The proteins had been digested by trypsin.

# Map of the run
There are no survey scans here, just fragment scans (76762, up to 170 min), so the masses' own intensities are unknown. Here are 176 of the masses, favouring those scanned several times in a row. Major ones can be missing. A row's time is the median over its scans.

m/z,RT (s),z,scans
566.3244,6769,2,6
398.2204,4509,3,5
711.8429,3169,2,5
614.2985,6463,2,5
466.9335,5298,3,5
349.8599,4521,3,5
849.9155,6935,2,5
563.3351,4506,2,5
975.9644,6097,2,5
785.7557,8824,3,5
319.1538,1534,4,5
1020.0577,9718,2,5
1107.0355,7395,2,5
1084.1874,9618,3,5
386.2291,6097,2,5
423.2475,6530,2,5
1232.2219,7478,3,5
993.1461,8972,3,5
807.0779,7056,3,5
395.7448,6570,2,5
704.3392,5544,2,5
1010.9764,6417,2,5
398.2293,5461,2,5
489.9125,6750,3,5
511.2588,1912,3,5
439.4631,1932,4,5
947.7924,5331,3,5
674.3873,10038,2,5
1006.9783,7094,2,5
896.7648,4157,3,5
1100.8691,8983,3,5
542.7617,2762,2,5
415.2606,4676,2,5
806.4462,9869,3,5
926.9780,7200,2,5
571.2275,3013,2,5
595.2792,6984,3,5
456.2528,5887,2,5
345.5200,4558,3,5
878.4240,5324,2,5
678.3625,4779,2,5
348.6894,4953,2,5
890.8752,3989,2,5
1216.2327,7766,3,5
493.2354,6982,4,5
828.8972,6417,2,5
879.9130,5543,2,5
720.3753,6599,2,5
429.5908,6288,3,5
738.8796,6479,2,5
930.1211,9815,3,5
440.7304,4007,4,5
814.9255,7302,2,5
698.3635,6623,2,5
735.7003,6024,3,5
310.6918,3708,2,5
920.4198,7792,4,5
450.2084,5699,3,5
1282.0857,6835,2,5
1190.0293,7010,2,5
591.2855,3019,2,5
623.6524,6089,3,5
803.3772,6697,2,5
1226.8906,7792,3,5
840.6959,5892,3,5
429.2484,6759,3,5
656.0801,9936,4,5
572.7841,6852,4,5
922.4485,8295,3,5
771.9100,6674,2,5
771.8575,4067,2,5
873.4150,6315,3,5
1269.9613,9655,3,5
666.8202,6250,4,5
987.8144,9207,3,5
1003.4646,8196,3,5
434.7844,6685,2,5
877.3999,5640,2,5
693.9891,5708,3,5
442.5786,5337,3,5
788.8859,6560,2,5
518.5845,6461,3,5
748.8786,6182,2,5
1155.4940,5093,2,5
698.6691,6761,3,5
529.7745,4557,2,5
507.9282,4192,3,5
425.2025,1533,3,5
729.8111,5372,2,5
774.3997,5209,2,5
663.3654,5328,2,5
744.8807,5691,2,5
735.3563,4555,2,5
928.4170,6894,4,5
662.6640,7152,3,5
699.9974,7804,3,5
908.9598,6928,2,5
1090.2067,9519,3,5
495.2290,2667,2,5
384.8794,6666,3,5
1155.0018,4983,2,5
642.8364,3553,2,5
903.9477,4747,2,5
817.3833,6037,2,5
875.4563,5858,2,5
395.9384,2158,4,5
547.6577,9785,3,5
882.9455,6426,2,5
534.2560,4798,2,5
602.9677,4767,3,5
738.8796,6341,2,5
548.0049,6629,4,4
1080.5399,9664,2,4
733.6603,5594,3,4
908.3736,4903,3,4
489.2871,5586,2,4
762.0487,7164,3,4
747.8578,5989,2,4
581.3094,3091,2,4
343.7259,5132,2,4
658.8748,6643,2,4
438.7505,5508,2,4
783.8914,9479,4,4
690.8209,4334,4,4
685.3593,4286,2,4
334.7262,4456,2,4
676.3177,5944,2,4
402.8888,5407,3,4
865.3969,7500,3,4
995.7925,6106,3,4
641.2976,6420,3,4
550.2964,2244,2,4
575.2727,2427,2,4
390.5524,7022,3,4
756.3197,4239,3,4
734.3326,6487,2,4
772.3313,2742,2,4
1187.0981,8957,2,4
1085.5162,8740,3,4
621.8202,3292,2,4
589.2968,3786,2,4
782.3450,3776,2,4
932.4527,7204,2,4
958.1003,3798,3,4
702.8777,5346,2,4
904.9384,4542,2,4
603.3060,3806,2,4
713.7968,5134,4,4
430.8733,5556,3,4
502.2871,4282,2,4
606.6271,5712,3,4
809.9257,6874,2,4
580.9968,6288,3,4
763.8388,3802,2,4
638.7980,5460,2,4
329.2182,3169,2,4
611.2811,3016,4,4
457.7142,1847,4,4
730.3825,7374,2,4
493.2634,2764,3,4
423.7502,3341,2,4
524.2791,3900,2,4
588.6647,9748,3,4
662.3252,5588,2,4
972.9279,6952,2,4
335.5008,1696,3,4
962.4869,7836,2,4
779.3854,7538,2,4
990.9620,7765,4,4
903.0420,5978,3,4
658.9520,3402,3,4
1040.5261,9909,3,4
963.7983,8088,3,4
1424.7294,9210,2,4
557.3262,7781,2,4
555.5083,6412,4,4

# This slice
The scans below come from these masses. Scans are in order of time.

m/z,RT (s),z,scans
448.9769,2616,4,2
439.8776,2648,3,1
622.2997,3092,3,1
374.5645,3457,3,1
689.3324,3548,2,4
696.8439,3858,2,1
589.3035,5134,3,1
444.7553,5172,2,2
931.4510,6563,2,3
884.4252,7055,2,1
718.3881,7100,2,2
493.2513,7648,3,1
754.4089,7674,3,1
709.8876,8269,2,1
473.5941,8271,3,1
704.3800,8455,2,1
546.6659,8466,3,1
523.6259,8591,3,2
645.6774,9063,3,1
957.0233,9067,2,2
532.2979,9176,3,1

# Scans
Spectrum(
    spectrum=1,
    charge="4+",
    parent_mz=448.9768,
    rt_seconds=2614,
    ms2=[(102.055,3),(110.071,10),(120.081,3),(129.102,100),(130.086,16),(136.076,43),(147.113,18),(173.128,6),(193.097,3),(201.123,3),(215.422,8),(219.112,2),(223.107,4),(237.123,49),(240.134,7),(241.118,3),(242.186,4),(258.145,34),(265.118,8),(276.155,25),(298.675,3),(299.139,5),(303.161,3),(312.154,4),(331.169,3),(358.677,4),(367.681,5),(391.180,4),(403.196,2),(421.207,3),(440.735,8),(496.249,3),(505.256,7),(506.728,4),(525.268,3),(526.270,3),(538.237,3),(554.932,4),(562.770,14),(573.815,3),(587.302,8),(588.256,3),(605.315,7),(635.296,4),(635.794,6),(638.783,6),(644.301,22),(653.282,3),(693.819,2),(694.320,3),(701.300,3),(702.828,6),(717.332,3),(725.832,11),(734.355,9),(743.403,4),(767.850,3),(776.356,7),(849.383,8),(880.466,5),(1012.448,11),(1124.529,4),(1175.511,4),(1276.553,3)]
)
Peak labels: no ion series assigned
Candidates: unknown

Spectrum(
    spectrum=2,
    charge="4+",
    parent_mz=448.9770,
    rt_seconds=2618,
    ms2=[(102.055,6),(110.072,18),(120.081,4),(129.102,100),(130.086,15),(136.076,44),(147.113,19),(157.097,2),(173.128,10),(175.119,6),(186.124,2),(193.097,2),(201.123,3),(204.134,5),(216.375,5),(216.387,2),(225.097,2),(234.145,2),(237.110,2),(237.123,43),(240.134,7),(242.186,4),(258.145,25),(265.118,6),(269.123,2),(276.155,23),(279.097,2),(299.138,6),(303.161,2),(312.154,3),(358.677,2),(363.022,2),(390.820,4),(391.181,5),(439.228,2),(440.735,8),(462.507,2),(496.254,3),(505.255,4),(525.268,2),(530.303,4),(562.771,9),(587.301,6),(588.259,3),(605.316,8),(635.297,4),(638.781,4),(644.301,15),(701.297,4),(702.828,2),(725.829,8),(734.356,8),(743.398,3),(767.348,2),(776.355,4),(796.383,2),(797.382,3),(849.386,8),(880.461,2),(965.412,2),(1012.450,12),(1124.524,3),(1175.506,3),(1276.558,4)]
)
Peak labels: no ion series assigned
Candidates: none found

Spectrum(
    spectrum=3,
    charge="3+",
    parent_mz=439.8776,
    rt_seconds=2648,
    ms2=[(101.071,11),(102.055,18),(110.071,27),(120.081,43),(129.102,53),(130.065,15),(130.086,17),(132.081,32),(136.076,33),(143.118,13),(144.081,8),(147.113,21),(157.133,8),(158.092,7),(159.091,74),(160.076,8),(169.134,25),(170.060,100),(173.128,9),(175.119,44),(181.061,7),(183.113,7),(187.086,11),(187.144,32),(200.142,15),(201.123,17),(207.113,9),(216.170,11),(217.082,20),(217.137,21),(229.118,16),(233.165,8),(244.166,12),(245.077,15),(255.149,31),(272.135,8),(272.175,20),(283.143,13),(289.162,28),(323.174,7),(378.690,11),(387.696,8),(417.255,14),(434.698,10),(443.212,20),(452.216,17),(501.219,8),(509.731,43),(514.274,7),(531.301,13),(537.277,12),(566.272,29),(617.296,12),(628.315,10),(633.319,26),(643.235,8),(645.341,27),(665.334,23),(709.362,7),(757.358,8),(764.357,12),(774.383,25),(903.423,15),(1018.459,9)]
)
Peak labels: no ion series assigned
Candidates: not identified

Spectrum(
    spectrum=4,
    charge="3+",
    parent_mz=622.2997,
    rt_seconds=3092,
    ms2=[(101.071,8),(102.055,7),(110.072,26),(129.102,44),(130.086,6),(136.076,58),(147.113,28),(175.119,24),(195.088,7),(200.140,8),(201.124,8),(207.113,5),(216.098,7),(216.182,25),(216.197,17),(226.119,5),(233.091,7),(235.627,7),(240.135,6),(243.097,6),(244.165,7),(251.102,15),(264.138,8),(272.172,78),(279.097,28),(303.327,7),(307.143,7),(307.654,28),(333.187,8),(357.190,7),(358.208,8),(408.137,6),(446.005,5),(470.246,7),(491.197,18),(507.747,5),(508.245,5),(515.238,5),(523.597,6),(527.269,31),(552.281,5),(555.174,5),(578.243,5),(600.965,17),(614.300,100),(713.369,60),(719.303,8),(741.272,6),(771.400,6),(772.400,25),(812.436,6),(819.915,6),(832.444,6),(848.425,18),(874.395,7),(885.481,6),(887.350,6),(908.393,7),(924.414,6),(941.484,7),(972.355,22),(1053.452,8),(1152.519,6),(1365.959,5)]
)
Peak labels:
m/z 614.30: y6
m/z 713.37: y7
m/z 136.08: immonium Y
m/z 527.27: y5
m/z 307.65: y6 2+
m/z 279.10: b2
m/z 110.07: immonium H
m/z 175.12: y1
m/z 600.97: precursor-CH4SO 3+
m/z 251.10: a2
m/z 264.14: y5 2+
m/z 333.19: y3
m/z 1053.45: b8
m/z 101.07: immonium Q
m/z 195.09: internal-GH
m/z 941.48: y9
m/z 235.63: y4 2+
m/z 470.25: y4
m/z 102.06: immonium E
m/z 357.19: y7 2+
m/z 1152.52: b9
m/z 924.41: b7
m/z 812.44: y8
m/z 408.14: b3
m/z 555.17: b4
Candidates: {"YDEM(+15.99)IKQEVVSGHASR": "99%"}

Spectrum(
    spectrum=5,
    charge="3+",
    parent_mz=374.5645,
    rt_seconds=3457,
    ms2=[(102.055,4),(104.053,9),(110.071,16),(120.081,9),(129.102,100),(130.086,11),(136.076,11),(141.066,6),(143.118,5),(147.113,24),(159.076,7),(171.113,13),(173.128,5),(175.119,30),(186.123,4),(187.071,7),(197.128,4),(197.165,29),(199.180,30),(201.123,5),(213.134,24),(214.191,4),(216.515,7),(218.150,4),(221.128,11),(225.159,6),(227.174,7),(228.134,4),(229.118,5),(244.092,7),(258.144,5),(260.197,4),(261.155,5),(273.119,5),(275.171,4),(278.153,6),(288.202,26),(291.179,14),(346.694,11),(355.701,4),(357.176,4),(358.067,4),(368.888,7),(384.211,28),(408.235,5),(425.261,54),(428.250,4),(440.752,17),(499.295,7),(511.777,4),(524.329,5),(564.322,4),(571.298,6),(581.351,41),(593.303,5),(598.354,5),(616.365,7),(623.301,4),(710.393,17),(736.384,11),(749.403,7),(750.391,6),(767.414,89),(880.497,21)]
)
Peak labels: no ion series assigned
Candidates: not identified

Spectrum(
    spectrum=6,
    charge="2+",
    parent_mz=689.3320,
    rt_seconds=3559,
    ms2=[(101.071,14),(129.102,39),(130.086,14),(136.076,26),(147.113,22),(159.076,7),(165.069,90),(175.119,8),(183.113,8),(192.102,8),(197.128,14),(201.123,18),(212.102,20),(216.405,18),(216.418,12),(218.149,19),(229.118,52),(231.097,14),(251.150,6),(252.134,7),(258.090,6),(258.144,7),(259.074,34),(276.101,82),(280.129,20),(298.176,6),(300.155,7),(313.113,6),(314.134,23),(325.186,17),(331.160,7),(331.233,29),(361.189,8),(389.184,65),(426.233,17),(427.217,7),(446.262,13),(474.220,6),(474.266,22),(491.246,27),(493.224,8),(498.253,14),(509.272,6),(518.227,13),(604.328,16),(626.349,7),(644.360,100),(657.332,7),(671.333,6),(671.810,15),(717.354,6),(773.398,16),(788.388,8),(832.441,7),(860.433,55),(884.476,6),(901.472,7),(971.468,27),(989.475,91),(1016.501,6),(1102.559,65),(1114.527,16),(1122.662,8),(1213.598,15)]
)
Peak labels:
m/z 644.36: y6
m/z 989.48: y9
m/z 276.10: b2
m/z 1102.56: y10
m/z 389.18: b3
m/z 860.43: y8
m/z 229.12: internal-DL
m/z 129.10: y1-H2O
m/z 259.07: b2-NH3
m/z 331.23: y3
m/z 971.47: y9-H2O
m/z 314.13: internal-SEP
m/z 147.11: y1
m/z 212.10: b2-CH4SO
m/z 218.15: y2
m/z 201.12: y2-NH3
m/z 325.19: b3-CH4SO
m/z 773.40: y7
m/z 1213.60: y11-NH3
m/z 130.09: y1-NH3
m/z 101.07: immonium Q
m/z 498.25: internal-PTDLA
m/z 518.23: b4
m/z 446.26: y4
m/z 361.19: a3
m/z 626.35: y6-H2O
m/z 300.16: internal-DLA
m/z 657.33: precursor-CH4SO 2+
m/z 427.22: internal-PTDL
m/z 258.09: b2-H2O
Candidates: {"M(+15.99)QIESEPTDLAK": "99%"}

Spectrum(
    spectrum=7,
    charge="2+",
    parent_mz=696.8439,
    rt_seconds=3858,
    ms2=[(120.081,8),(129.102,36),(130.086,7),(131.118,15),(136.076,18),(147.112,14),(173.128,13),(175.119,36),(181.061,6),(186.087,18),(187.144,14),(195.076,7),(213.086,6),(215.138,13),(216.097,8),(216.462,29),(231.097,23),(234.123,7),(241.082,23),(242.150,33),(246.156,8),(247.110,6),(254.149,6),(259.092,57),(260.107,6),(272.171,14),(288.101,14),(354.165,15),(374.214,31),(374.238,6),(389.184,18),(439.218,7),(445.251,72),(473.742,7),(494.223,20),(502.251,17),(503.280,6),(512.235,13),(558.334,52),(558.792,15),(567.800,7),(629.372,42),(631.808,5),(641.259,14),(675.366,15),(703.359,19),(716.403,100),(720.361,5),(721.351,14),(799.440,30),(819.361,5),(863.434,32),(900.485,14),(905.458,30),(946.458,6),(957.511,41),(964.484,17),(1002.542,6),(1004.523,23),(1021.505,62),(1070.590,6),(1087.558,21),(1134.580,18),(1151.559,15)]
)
Peak labels:
m/z 716.40: y8
m/z 445.25: y5
m/z 1021.51: y11
m/z 259.09: b2
m/z 558.33: y6
m/z 629.37: y7
m/z 957.51: y11-CH4SO
m/z 175.12: y1
m/z 242.15: internal-IAG
m/z 863.43: y9
m/z 374.21: y4
m/z 799.44: y9-CH4SO
m/z 241.08: b2-H2O
m/z 231.10: a2
m/z 502.25: y11-H2O 2+
m/z 964.48: y10
m/z 354.17: b3-H2O
m/z 558.79: y12-H2O 2+
m/z 900.49: y10-CH4SO
m/z 512.24: b5-H2O
m/z 246.16: y2
m/z 567.80: y12 2+
m/z 473.74: y10-H2O 2+
m/z 1070.59: y12-CH4SO
Candidates: {"EELGTM(+15.99)SAIAGAAR": "99%"}

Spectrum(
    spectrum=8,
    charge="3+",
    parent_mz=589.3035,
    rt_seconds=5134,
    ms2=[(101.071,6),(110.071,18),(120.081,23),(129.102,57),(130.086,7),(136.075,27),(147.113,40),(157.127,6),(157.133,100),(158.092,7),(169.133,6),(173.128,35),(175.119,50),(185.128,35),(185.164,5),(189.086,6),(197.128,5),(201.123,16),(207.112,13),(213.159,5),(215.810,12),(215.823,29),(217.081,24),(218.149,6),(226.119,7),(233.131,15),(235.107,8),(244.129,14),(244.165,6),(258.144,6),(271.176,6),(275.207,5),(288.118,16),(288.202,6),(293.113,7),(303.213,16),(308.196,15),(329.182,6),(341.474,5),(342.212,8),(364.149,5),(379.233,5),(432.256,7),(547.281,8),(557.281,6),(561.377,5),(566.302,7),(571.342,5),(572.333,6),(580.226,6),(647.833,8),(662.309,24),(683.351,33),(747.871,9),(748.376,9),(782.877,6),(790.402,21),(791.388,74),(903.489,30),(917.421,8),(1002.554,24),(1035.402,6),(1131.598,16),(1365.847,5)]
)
Peak labels:
m/z 157.13: a2
m/z 791.39: y13 2+
m/z 175.12: y1
m/z 185.13: b2
m/z 173.13: internal-LS-CO
m/z 683.35: y11 2+
m/z 903.49: y7
m/z 136.08: immonium Y
m/z 1002.55: y8
m/z 217.08: internal-SE
m/z 662.31: y5
m/z 790.40: y6
m/z 303.21: y2
m/z 201.12: internal-LS
m/z 1131.60: y9
m/z 288.12: internal-SEA
m/z 244.13: internal-KD
m/z 207.11: internal-AY-CO
m/z 748.38: y12 2+ isotope
m/z 747.87: y12 2+
m/z 647.83: y10 2+
m/z 547.28: y4
m/z 235.11: internal-AY
m/z 566.30: y9 2+
m/z 432.26: y3
m/z 158.09: y1-NH3
m/z 293.11: internal-YE
m/z 189.09: internal-SE-CO
m/z 258.14: internal-EK
m/z 244.17: a3
m/z 782.88: y13-NH3 2+
m/z 364.15: internal-EAY
m/z 185.16: internal-VL-CO
m/z 213.16: internal-VL
Candidates: {"ALSEAYEVLKDS(+27.99)EKR": "90%"}

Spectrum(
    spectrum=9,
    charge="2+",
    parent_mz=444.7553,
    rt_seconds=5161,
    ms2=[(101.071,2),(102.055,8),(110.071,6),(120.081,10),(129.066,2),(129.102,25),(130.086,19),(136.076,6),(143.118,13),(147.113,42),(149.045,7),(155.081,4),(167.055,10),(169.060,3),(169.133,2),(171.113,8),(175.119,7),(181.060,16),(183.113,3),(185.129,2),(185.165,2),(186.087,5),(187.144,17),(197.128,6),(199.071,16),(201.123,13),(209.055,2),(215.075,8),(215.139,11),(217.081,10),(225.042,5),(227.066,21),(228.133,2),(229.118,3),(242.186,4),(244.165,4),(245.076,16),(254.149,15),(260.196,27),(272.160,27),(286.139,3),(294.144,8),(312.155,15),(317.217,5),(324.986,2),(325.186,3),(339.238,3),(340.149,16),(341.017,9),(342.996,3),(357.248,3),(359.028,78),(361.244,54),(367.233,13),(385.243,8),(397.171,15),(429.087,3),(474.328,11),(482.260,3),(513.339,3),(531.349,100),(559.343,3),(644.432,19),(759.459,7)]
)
Peak labels:
m/z 531.35: y5
m/z 361.24: y3
m/z 147.11: y1
m/z 260.20: y2
m/z 272.16: internal-GIT
m/z 129.10: y1-H2O
m/z 227.07: b2-H2O
m/z 644.43: y6
m/z 130.09: y1-NH3
m/z 187.14: internal-IT-CO
m/z 340.15: b3-H2O
m/z 245.08: b2
m/z 254.15: internal-GIT-H2O
m/z 397.17: b4-H2O
m/z 143.12: internal-IG-CO
m/z 201.12: internal-DI-CO
m/z 474.33: y4
m/z 215.14: internal-IT
m/z 217.08: a2
m/z 102.06: a1
m/z 385.24: internal-IGIT
m/z 171.11: internal-IG
m/z 759.46: y7
m/z 197.13: internal-IT-H2O
m/z 242.19: y2-H2O
m/z 513.34: y5-H2O
m/z 286.14: internal-DIG
m/z 229.12: internal-DI
Candidates: {"EDIGITLK": "99%"}

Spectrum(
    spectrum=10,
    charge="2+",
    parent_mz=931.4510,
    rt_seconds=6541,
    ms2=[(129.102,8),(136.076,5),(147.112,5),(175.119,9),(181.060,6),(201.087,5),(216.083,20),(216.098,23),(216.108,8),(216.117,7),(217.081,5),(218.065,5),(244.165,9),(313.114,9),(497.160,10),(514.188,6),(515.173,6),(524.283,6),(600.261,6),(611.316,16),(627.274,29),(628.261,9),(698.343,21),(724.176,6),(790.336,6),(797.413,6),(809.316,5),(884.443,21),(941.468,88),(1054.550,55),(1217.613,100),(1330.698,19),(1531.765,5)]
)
Peak labels:
m/z 1217.61: y11
m/z 941.47: y9
m/z 1054.55: y10
m/z 627.27: b7-H2O
m/z 216.10: a3
m/z 884.44: y8
m/z 698.34: y6
m/z 1330.70: y12
m/z 611.32: y5
m/z 313.11: b4-H2O
m/z 628.26: b7-NH3
m/z 175.12: y1
m/z 790.34: b8-H2O
m/z 797.41: y7
m/z 514.19: b6-H2O
m/z 524.28: y4
m/z 515.17: b6-NH3
m/z 1531.77: y14
m/z 136.08: immonium Y
Candidates: {"EGGSSNIYLGSVSSSYVR": "99%"}

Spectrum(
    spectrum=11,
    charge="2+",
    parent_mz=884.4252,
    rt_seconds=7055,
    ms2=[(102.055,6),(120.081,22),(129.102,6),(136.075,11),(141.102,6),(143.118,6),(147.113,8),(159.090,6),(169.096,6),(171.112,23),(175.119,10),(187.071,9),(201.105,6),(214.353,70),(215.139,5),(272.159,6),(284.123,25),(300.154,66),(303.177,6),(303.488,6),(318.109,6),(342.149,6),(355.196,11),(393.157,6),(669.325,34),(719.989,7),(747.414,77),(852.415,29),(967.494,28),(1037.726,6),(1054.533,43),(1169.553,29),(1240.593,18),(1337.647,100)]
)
Peak labels:
m/z 1337.65: y13
m/z 747.41: y7
m/z 300.15: b3
m/z 1054.53: y10
m/z 669.33: y13 2+
m/z 1169.55: y11
m/z 967.49: y9
m/z 284.12: internal-PAD
m/z 171.11: b2
m/z 1240.59: y12
m/z 136.08: immonium Y
m/z 175.12: y1
m/z 187.07: internal-GE
m/z 102.06: immonium E
m/z 169.10: internal-PA
m/z 272.16: a3
m/z 303.18: y3
m/z 318.11: internal-GEM
m/z 143.12: a2
m/z 141.10: internal-PA-CO
Candidates: {"LGEMPADSGYPAYLGAR": "99%"}

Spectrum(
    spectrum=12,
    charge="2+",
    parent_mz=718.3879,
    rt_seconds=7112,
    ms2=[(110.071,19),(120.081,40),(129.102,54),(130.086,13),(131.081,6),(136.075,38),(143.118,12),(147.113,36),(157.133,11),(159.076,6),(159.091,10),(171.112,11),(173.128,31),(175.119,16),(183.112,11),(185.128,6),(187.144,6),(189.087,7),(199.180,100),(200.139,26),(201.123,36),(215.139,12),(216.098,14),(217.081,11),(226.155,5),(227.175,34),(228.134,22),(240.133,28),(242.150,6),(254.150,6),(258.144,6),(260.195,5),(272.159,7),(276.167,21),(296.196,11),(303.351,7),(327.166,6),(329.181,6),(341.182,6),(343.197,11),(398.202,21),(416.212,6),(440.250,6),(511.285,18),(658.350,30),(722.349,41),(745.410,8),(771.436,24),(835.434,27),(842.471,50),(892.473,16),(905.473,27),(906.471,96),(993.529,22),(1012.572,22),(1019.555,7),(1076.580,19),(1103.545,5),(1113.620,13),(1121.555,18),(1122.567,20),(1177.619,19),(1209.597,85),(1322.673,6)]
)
Peak labels:
m/z 906.47: y8
m/z 842.47: y8-CH4SO
m/z 722.35: y6
m/z 658.35: y6-CH4SO
m/z 240.13: b3-H2O
m/z 835.43: y7
m/z 771.44: y7-CH4SO
m/z 1012.57: y10-CH4SO
m/z 398.20: b5-H2O
m/z 276.17: y2
m/z 1076.58: y10
m/z 1177.62: y11
m/z 511.29: b6-H2O
m/z 175.12: y1
m/z 1113.62: y11-CH4SO
m/z 343.20: internal-TGIA
m/z 272.16: internal-TGI
m/z 1019.56: y9
m/z 416.21: b5
m/z 131.08: a2
m/z 341.18: b4-H2O
m/z 242.15: internal-GIA
m/z 258.14: b3
m/z 159.08: b2
m/z 254.15: internal-TGI-H2O
Candidates: {"ASVTGIALGM(+15.99)IETR isolated at M+1": "99%"}

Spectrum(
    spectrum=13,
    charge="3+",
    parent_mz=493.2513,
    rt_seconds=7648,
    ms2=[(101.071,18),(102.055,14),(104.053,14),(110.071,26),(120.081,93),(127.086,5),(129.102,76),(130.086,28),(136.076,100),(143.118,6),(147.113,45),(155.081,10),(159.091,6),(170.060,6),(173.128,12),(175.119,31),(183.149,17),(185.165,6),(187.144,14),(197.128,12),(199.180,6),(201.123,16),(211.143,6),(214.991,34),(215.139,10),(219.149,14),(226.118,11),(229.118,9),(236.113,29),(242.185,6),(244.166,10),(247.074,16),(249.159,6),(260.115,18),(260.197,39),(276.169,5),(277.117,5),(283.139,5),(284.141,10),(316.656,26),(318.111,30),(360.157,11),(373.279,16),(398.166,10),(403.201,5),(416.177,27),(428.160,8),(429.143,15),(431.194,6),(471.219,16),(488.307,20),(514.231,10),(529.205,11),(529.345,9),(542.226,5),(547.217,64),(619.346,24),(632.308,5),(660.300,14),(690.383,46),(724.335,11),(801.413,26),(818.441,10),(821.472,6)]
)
Peak labels:
m/z 129.10: y1-H2O
m/z 547.22: b5
m/z 690.38: y6
m/z 147.11: y1
m/z 260.20: y2
m/z 318.11: internal-AMD
m/z 130.09: y1-NH3
m/z 416.18: b4
m/z 801.41: y7-NH3
m/z 619.35: y5
m/z 488.31: y4
m/z 101.07: immonium Q
m/z 373.28: y3
m/z 187.14: y3 2+
m/z 660.30: b6
m/z 104.05: immonium M
m/z 529.21: b5-H2O
m/z 360.16: internal-DMI
m/z 818.44: y7
m/z 398.17: b4-H2O
m/z 431.19: internal-AMDI
m/z 242.19: y2-H2O
m/z 283.14: b3-H2O
m/z 632.31: a6
Candidates: {"GDKDMIQAMDILK": "99%"}

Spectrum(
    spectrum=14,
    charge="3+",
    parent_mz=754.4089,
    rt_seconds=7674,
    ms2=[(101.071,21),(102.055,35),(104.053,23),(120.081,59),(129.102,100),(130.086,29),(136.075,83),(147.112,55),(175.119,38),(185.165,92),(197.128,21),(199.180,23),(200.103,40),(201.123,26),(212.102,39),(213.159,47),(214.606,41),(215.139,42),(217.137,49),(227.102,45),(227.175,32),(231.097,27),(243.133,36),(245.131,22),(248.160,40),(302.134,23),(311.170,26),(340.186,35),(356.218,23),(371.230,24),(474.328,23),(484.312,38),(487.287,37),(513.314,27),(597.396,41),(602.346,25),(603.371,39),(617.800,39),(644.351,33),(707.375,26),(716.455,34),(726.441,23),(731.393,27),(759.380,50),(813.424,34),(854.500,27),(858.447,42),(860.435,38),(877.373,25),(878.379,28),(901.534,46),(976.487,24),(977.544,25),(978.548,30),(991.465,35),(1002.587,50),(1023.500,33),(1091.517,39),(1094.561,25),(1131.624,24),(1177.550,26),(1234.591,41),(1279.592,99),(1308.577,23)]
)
Peak labels:
m/z 129.10: y1-H2O
m/z 147.11: y1
m/z 901.53: y8
m/z 597.40: b5
m/z 248.16: y2
m/z 603.37: y5
m/z 484.31: b4
m/z 102.06: immonium E
m/z 716.46: y6
m/z 130.09: y1-NH3
m/z 854.50: b7
m/z 371.23: b3
m/z 104.05: immonium M
m/z 726.44: b6
m/z 474.33: y4
m/z 101.07: immonium Q
Candidates: {"KLEIIEQMEENGQIELLTK isolated at M+3": "95%"}

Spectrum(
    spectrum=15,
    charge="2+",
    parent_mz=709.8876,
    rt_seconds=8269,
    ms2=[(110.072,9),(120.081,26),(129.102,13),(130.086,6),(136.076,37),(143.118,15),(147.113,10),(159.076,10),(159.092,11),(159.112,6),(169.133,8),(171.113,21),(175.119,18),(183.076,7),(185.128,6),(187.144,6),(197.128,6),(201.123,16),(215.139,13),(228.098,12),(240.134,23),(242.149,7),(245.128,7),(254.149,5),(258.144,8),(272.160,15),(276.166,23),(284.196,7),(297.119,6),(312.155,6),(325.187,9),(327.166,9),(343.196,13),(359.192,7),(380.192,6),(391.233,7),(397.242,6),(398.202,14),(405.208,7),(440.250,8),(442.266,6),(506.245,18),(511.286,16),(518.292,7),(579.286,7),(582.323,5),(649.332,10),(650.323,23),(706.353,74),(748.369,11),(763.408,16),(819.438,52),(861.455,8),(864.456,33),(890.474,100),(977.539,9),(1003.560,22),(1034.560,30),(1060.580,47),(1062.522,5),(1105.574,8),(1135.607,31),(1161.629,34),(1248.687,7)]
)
Peak labels:
m/z 890.47: y8
m/z 706.35: y6
m/z 819.44: y7
m/z 1060.58: y10
m/z 1161.63: y11
m/z 240.13: b3-H2O
m/z 276.17: y2
m/z 1003.56: y9
m/z 175.12: y1
m/z 201.12: internal-VT
m/z 511.29: b6-H2O
m/z 272.16: internal-TGI
m/z 398.20: b5-H2O
m/z 343.20: internal-TGIA
m/z 159.08: b2
m/z 649.33: y5
m/z 258.14: b3
m/z 518.29: y4
m/z 405.21: y3
m/z 242.15: internal-GIA
m/z 359.19: b4
m/z 185.13: internal-IA
m/z 254.15: internal-TGI-H2O
m/z 582.32: b7-H2O
Candidates: {"ASVTGIALGMIETR": "99%"}
Probable second peptide in the scan: VALTGLTLAEQFR/2 at m/z 709.90, with b2 171.11, b3 284.20, b5 442.27, y4 579.29, y5 650.32, y6 763.41, y7 864.46, y8 977.54, y9 1034.56, y10 1135.61, y11 1248.69

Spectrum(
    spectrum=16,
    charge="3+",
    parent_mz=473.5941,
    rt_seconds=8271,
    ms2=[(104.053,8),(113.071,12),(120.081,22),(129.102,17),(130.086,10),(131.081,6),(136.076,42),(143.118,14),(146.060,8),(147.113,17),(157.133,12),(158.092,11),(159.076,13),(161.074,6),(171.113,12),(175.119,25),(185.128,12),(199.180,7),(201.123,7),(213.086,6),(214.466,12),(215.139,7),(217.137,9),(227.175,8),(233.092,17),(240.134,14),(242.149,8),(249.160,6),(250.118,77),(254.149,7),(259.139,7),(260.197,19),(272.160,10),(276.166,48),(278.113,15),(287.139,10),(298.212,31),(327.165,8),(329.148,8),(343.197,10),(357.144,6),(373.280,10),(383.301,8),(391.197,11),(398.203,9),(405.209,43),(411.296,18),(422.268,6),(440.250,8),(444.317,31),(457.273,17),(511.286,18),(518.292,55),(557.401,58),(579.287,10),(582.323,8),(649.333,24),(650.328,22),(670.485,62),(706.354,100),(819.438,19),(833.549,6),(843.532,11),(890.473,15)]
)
The same neutral mass as scan 15, in a different charge state and at about the same time. Shared peaks include that scan's y1, y2, y3, y4, y5, y6, y7 and y8.
Peak labels:
m/z 706.35: y6
m/z 518.29: y4
m/z 276.17: y2
m/z 405.21: y3
m/z 298.21: internal-IAL
m/z 175.12: y1
m/z 649.33: y5
m/z 819.44: y7
m/z 511.29: b6-H2O
m/z 890.47: y8
m/z 240.13: b3-H2O
m/z 159.08: b2
m/z 158.09: y1-NH3
m/z 343.20: internal-TGIA
m/z 272.16: internal-TGI
m/z 398.20: b5-H2O
m/z 582.32: b7-H2O
m/z 104.05: immonium M
m/z 242.15: internal-GIA
m/z 259.14: y2-NH3
m/z 254.15: internal-TGI-H2O
m/z 131.08: a2
Candidates: {"ASVTGIALGMIETR": "99%"}

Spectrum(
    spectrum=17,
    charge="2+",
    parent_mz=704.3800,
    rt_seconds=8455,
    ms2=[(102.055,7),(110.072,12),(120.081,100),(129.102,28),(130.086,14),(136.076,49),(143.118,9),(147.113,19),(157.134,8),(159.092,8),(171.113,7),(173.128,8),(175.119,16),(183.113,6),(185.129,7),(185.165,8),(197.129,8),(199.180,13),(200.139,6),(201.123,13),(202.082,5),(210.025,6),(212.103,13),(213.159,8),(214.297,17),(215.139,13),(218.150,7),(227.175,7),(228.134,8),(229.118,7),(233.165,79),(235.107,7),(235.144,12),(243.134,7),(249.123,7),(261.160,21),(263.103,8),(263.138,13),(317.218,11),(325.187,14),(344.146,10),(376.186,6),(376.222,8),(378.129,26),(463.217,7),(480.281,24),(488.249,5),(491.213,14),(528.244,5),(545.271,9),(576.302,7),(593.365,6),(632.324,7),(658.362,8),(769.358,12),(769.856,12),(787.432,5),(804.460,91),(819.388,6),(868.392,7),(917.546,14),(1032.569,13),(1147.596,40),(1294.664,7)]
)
Peak labels: no ion series assigned
Candidates: no peptide assigned

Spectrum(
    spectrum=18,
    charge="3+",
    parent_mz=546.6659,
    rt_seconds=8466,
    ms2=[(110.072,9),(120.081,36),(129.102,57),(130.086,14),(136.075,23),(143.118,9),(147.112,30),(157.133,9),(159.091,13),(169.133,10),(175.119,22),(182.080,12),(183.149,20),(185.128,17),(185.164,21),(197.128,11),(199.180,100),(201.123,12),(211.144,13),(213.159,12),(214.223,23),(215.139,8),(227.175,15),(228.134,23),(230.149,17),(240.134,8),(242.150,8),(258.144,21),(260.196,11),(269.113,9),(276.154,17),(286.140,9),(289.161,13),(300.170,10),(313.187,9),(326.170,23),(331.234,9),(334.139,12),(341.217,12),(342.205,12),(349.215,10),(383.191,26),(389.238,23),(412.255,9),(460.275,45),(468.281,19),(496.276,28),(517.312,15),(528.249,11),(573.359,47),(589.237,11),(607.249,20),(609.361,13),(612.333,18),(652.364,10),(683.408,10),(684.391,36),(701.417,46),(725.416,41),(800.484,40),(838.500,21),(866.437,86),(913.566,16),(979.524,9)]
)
Peak labels:
m/z 129.10: y1-H2O
m/z 573.36: y5
m/z 701.42: y6
m/z 460.28: y4
m/z 725.42: b7
m/z 800.48: y7
m/z 684.39: y6-NH3
m/z 147.11: y1
m/z 496.28: internal-PLDGI
m/z 383.19: internal-PLDG
m/z 326.17: internal-PLD
m/z 389.24: y3
m/z 838.50: b8
m/z 258.14: y2-H2O
m/z 612.33: b6
m/z 276.15: y2
m/z 230.15: b2
m/z 913.57: y8
m/z 130.09: y1-NH3
m/z 609.36: internal-PLDGIL
m/z 341.22: internal-LVQ
m/z 342.21: y6-H2O 2+
m/z 683.41: y6-H2O
m/z 313.19: internal-QIA
m/z 412.26: internal-VQIA
m/z 286.14: internal-LDG
Candidates: {"TKPLDGILVQIALEK": "99%"}

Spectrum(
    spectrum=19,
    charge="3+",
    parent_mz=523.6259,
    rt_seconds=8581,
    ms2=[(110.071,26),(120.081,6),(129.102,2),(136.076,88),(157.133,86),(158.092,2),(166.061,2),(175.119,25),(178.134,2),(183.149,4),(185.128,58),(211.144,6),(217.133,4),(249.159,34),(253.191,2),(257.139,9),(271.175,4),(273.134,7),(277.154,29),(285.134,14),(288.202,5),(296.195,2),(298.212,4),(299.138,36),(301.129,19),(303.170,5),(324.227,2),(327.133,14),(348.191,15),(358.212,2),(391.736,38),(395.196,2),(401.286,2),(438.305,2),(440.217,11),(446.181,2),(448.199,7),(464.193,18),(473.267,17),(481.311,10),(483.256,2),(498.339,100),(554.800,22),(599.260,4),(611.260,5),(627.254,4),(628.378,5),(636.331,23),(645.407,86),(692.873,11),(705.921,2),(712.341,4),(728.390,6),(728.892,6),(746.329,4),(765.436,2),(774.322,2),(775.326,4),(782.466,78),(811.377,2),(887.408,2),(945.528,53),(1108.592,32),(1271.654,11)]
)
Peak labels:
m/z 498.34: y4
m/z 136.08: immonium Y
m/z 157.13: a2
m/z 645.41: y5
m/z 782.47: y6
m/z 185.13: b2
m/z 945.53: y7
m/z 391.74: y6 2+
m/z 299.14: internal-YY-CO
m/z 249.16: internal-LY-CO
m/z 1108.59: y8
m/z 277.15: internal-LY
m/z 110.07: immonium H
m/z 175.12: y1
m/z 636.33: y9 2+
m/z 554.80: y8 2+
m/z 301.13: internal-YH
m/z 464.19: internal-YYH
m/z 473.27: y7 2+
m/z 348.19: internal-ALY
m/z 327.13: internal-YY
m/z 285.13: internal-HF
m/z 440.22: internal-LYY
m/z 692.87: y10 2+
m/z 1271.65: y9
m/z 481.31: y4-NH3
m/z 257.14: internal-HF-CO
m/z 448.20: internal-YHF
m/z 273.13: internal-YH-CO
m/z 728.89: y11 2+ isotope
m/z 728.39: y11 2+
m/z 120.08: immonium F
m/z 211.14: internal-PL
m/z 628.38: y5-NH3
m/z 288.20: y2
m/z 611.26: internal-YYHF
m/z 183.15: internal-PL-CO
m/z 271.18: y2-NH3
m/z 627.25: internal-YYYH
m/z 298.21: b3
m/z 401.29: y3
m/z 324.23: internal-PLL
m/z 358.21: internal-FPL
m/z 158.09: y1-NH3
m/z 765.44: y6-NH3
Candidates: {"LALYYYHFPLLR": "99%"}

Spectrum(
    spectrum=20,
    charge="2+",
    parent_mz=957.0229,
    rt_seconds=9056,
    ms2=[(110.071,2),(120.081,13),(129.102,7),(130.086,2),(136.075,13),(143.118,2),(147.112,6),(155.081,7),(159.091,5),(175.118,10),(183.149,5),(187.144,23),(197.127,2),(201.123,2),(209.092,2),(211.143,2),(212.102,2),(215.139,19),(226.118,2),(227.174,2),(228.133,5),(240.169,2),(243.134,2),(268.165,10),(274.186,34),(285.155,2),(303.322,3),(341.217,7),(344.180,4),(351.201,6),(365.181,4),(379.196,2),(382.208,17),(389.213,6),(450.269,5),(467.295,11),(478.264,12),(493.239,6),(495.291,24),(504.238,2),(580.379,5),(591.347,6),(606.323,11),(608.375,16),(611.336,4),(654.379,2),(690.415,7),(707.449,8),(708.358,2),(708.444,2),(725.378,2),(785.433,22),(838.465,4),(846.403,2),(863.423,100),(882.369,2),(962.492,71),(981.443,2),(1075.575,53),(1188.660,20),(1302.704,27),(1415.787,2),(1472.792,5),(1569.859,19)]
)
Peak labels:
m/z 863.42: y7
m/z 962.49: y8
m/z 1075.58: y9
m/z 274.19: y2
m/z 1302.70: y11
m/z 495.29: internal-PGLNI
m/z 187.14: a2
m/z 785.43: y14 2+
m/z 1188.66: y10
m/z 1569.86: y14
m/z 215.14: b2
m/z 382.21: internal-PGLN
m/z 608.38: internal-PGLNII
m/z 136.08: immonium Y
m/z 268.17: internal-PGL
m/z 175.12: y1
m/z 155.08: internal-PG
m/z 341.22: internal-LNI
m/z 389.21: y3
m/z 228.13: internal-LN
m/z 611.34: b6
m/z 838.47: b8
m/z 344.18: b3
m/z 285.16: internal-GLN
m/z 1415.79: y12
m/z 504.24: y4
m/z 243.13: internal-LE
m/z 725.38: b7
m/z 197.13: b2-H2O
m/z 846.40: y7-NH3
m/z 708.36: b7-NH3
m/z 227.17: internal-II
Candidates: {"TLEPGLNIIVPYVDDVR": "99%"}

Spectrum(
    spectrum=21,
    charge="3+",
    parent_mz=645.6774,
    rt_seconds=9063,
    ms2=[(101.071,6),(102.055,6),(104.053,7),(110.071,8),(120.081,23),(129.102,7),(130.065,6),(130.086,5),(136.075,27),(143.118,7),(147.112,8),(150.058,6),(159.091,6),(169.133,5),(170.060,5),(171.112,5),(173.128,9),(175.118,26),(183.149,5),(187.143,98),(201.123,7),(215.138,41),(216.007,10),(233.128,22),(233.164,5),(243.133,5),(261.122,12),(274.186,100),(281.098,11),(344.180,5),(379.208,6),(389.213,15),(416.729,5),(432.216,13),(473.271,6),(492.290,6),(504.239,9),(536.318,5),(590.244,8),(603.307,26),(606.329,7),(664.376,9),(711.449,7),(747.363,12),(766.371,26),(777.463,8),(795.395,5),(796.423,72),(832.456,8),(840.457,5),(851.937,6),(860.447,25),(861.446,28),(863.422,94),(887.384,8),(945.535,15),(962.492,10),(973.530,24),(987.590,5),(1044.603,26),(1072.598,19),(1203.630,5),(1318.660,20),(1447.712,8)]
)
Peak labels: no ion series assigned
Candidates: no reliable match

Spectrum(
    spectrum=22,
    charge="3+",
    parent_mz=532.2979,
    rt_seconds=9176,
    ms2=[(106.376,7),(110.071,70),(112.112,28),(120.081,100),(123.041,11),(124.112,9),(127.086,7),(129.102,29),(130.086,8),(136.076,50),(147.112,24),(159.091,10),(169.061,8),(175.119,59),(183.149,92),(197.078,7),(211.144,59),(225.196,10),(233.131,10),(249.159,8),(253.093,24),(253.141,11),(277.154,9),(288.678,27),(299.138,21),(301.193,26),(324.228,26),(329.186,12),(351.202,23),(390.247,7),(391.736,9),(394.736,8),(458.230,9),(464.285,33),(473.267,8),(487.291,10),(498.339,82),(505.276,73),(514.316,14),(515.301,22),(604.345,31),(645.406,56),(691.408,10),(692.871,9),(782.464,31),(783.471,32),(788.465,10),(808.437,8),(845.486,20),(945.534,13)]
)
Against scan 19, the neutral mass is about 26.02 Da heavier. The peaks in common include that scan's y1, y4, y5, y6, y6 2+, y7, y7 2+ and y10 2+. Shifted by that mass: that scan's b2 to 211.14, b3 to 324.23.
Peak labels:
m/z 120.08: immonium F
m/z 183.15: a2
m/z 498.34: y4
m/z 110.07: immonium H
m/z 175.12: y1
m/z 211.14: b2
m/z 645.41: y5
m/z 136.08: immonium Y
m/z 782.46: y6
m/z 112.11: a1
m/z 324.23: b3
m/z 945.53: y7
m/z 487.29: b4
m/z 277.15: internal-LY
m/z 391.74: y6 2+
m/z 692.87: y10 2+
m/z 249.16: internal-LY-CO
m/z 473.27: y7 2+
Candidates: {"(+26.02)-LALYYYHFPLLR": "85%"}

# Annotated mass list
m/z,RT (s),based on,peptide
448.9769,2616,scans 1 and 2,not assigned
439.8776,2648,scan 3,not assigned
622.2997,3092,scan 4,YDEM(+15.99)IKQEVVSGHASR
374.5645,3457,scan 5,not assigned
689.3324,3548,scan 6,M(+15.99)QIESEPTDLAK
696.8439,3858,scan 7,EELGTM(+15.99)SAIAGAAR
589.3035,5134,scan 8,ALSEAYEVLKDS(+27.99)EKR
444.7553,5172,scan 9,EDIGITLK
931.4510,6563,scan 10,EGGSSNIYLGSVSSSYVR
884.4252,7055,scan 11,LGEMPADSGYPAYLGAR
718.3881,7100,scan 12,ASVTGIALGM(+15.99)IETR isolated at M+1
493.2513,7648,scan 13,GDKDMIQAMDILK
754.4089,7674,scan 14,KLEIIEQMEENGQIELLTK isolated at M+3
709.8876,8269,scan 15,ASVTGIALGMIETR
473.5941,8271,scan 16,ASVTGIALGMIETR
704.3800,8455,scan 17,not assigned
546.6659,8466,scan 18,TKPLDGILVQIALEK
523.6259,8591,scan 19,LALYYYHFPLLR
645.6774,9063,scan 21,not assigned
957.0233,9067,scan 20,TLEPGLNIIVPYVDDVR
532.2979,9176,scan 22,(+26.02)-LALYYYHFPLLR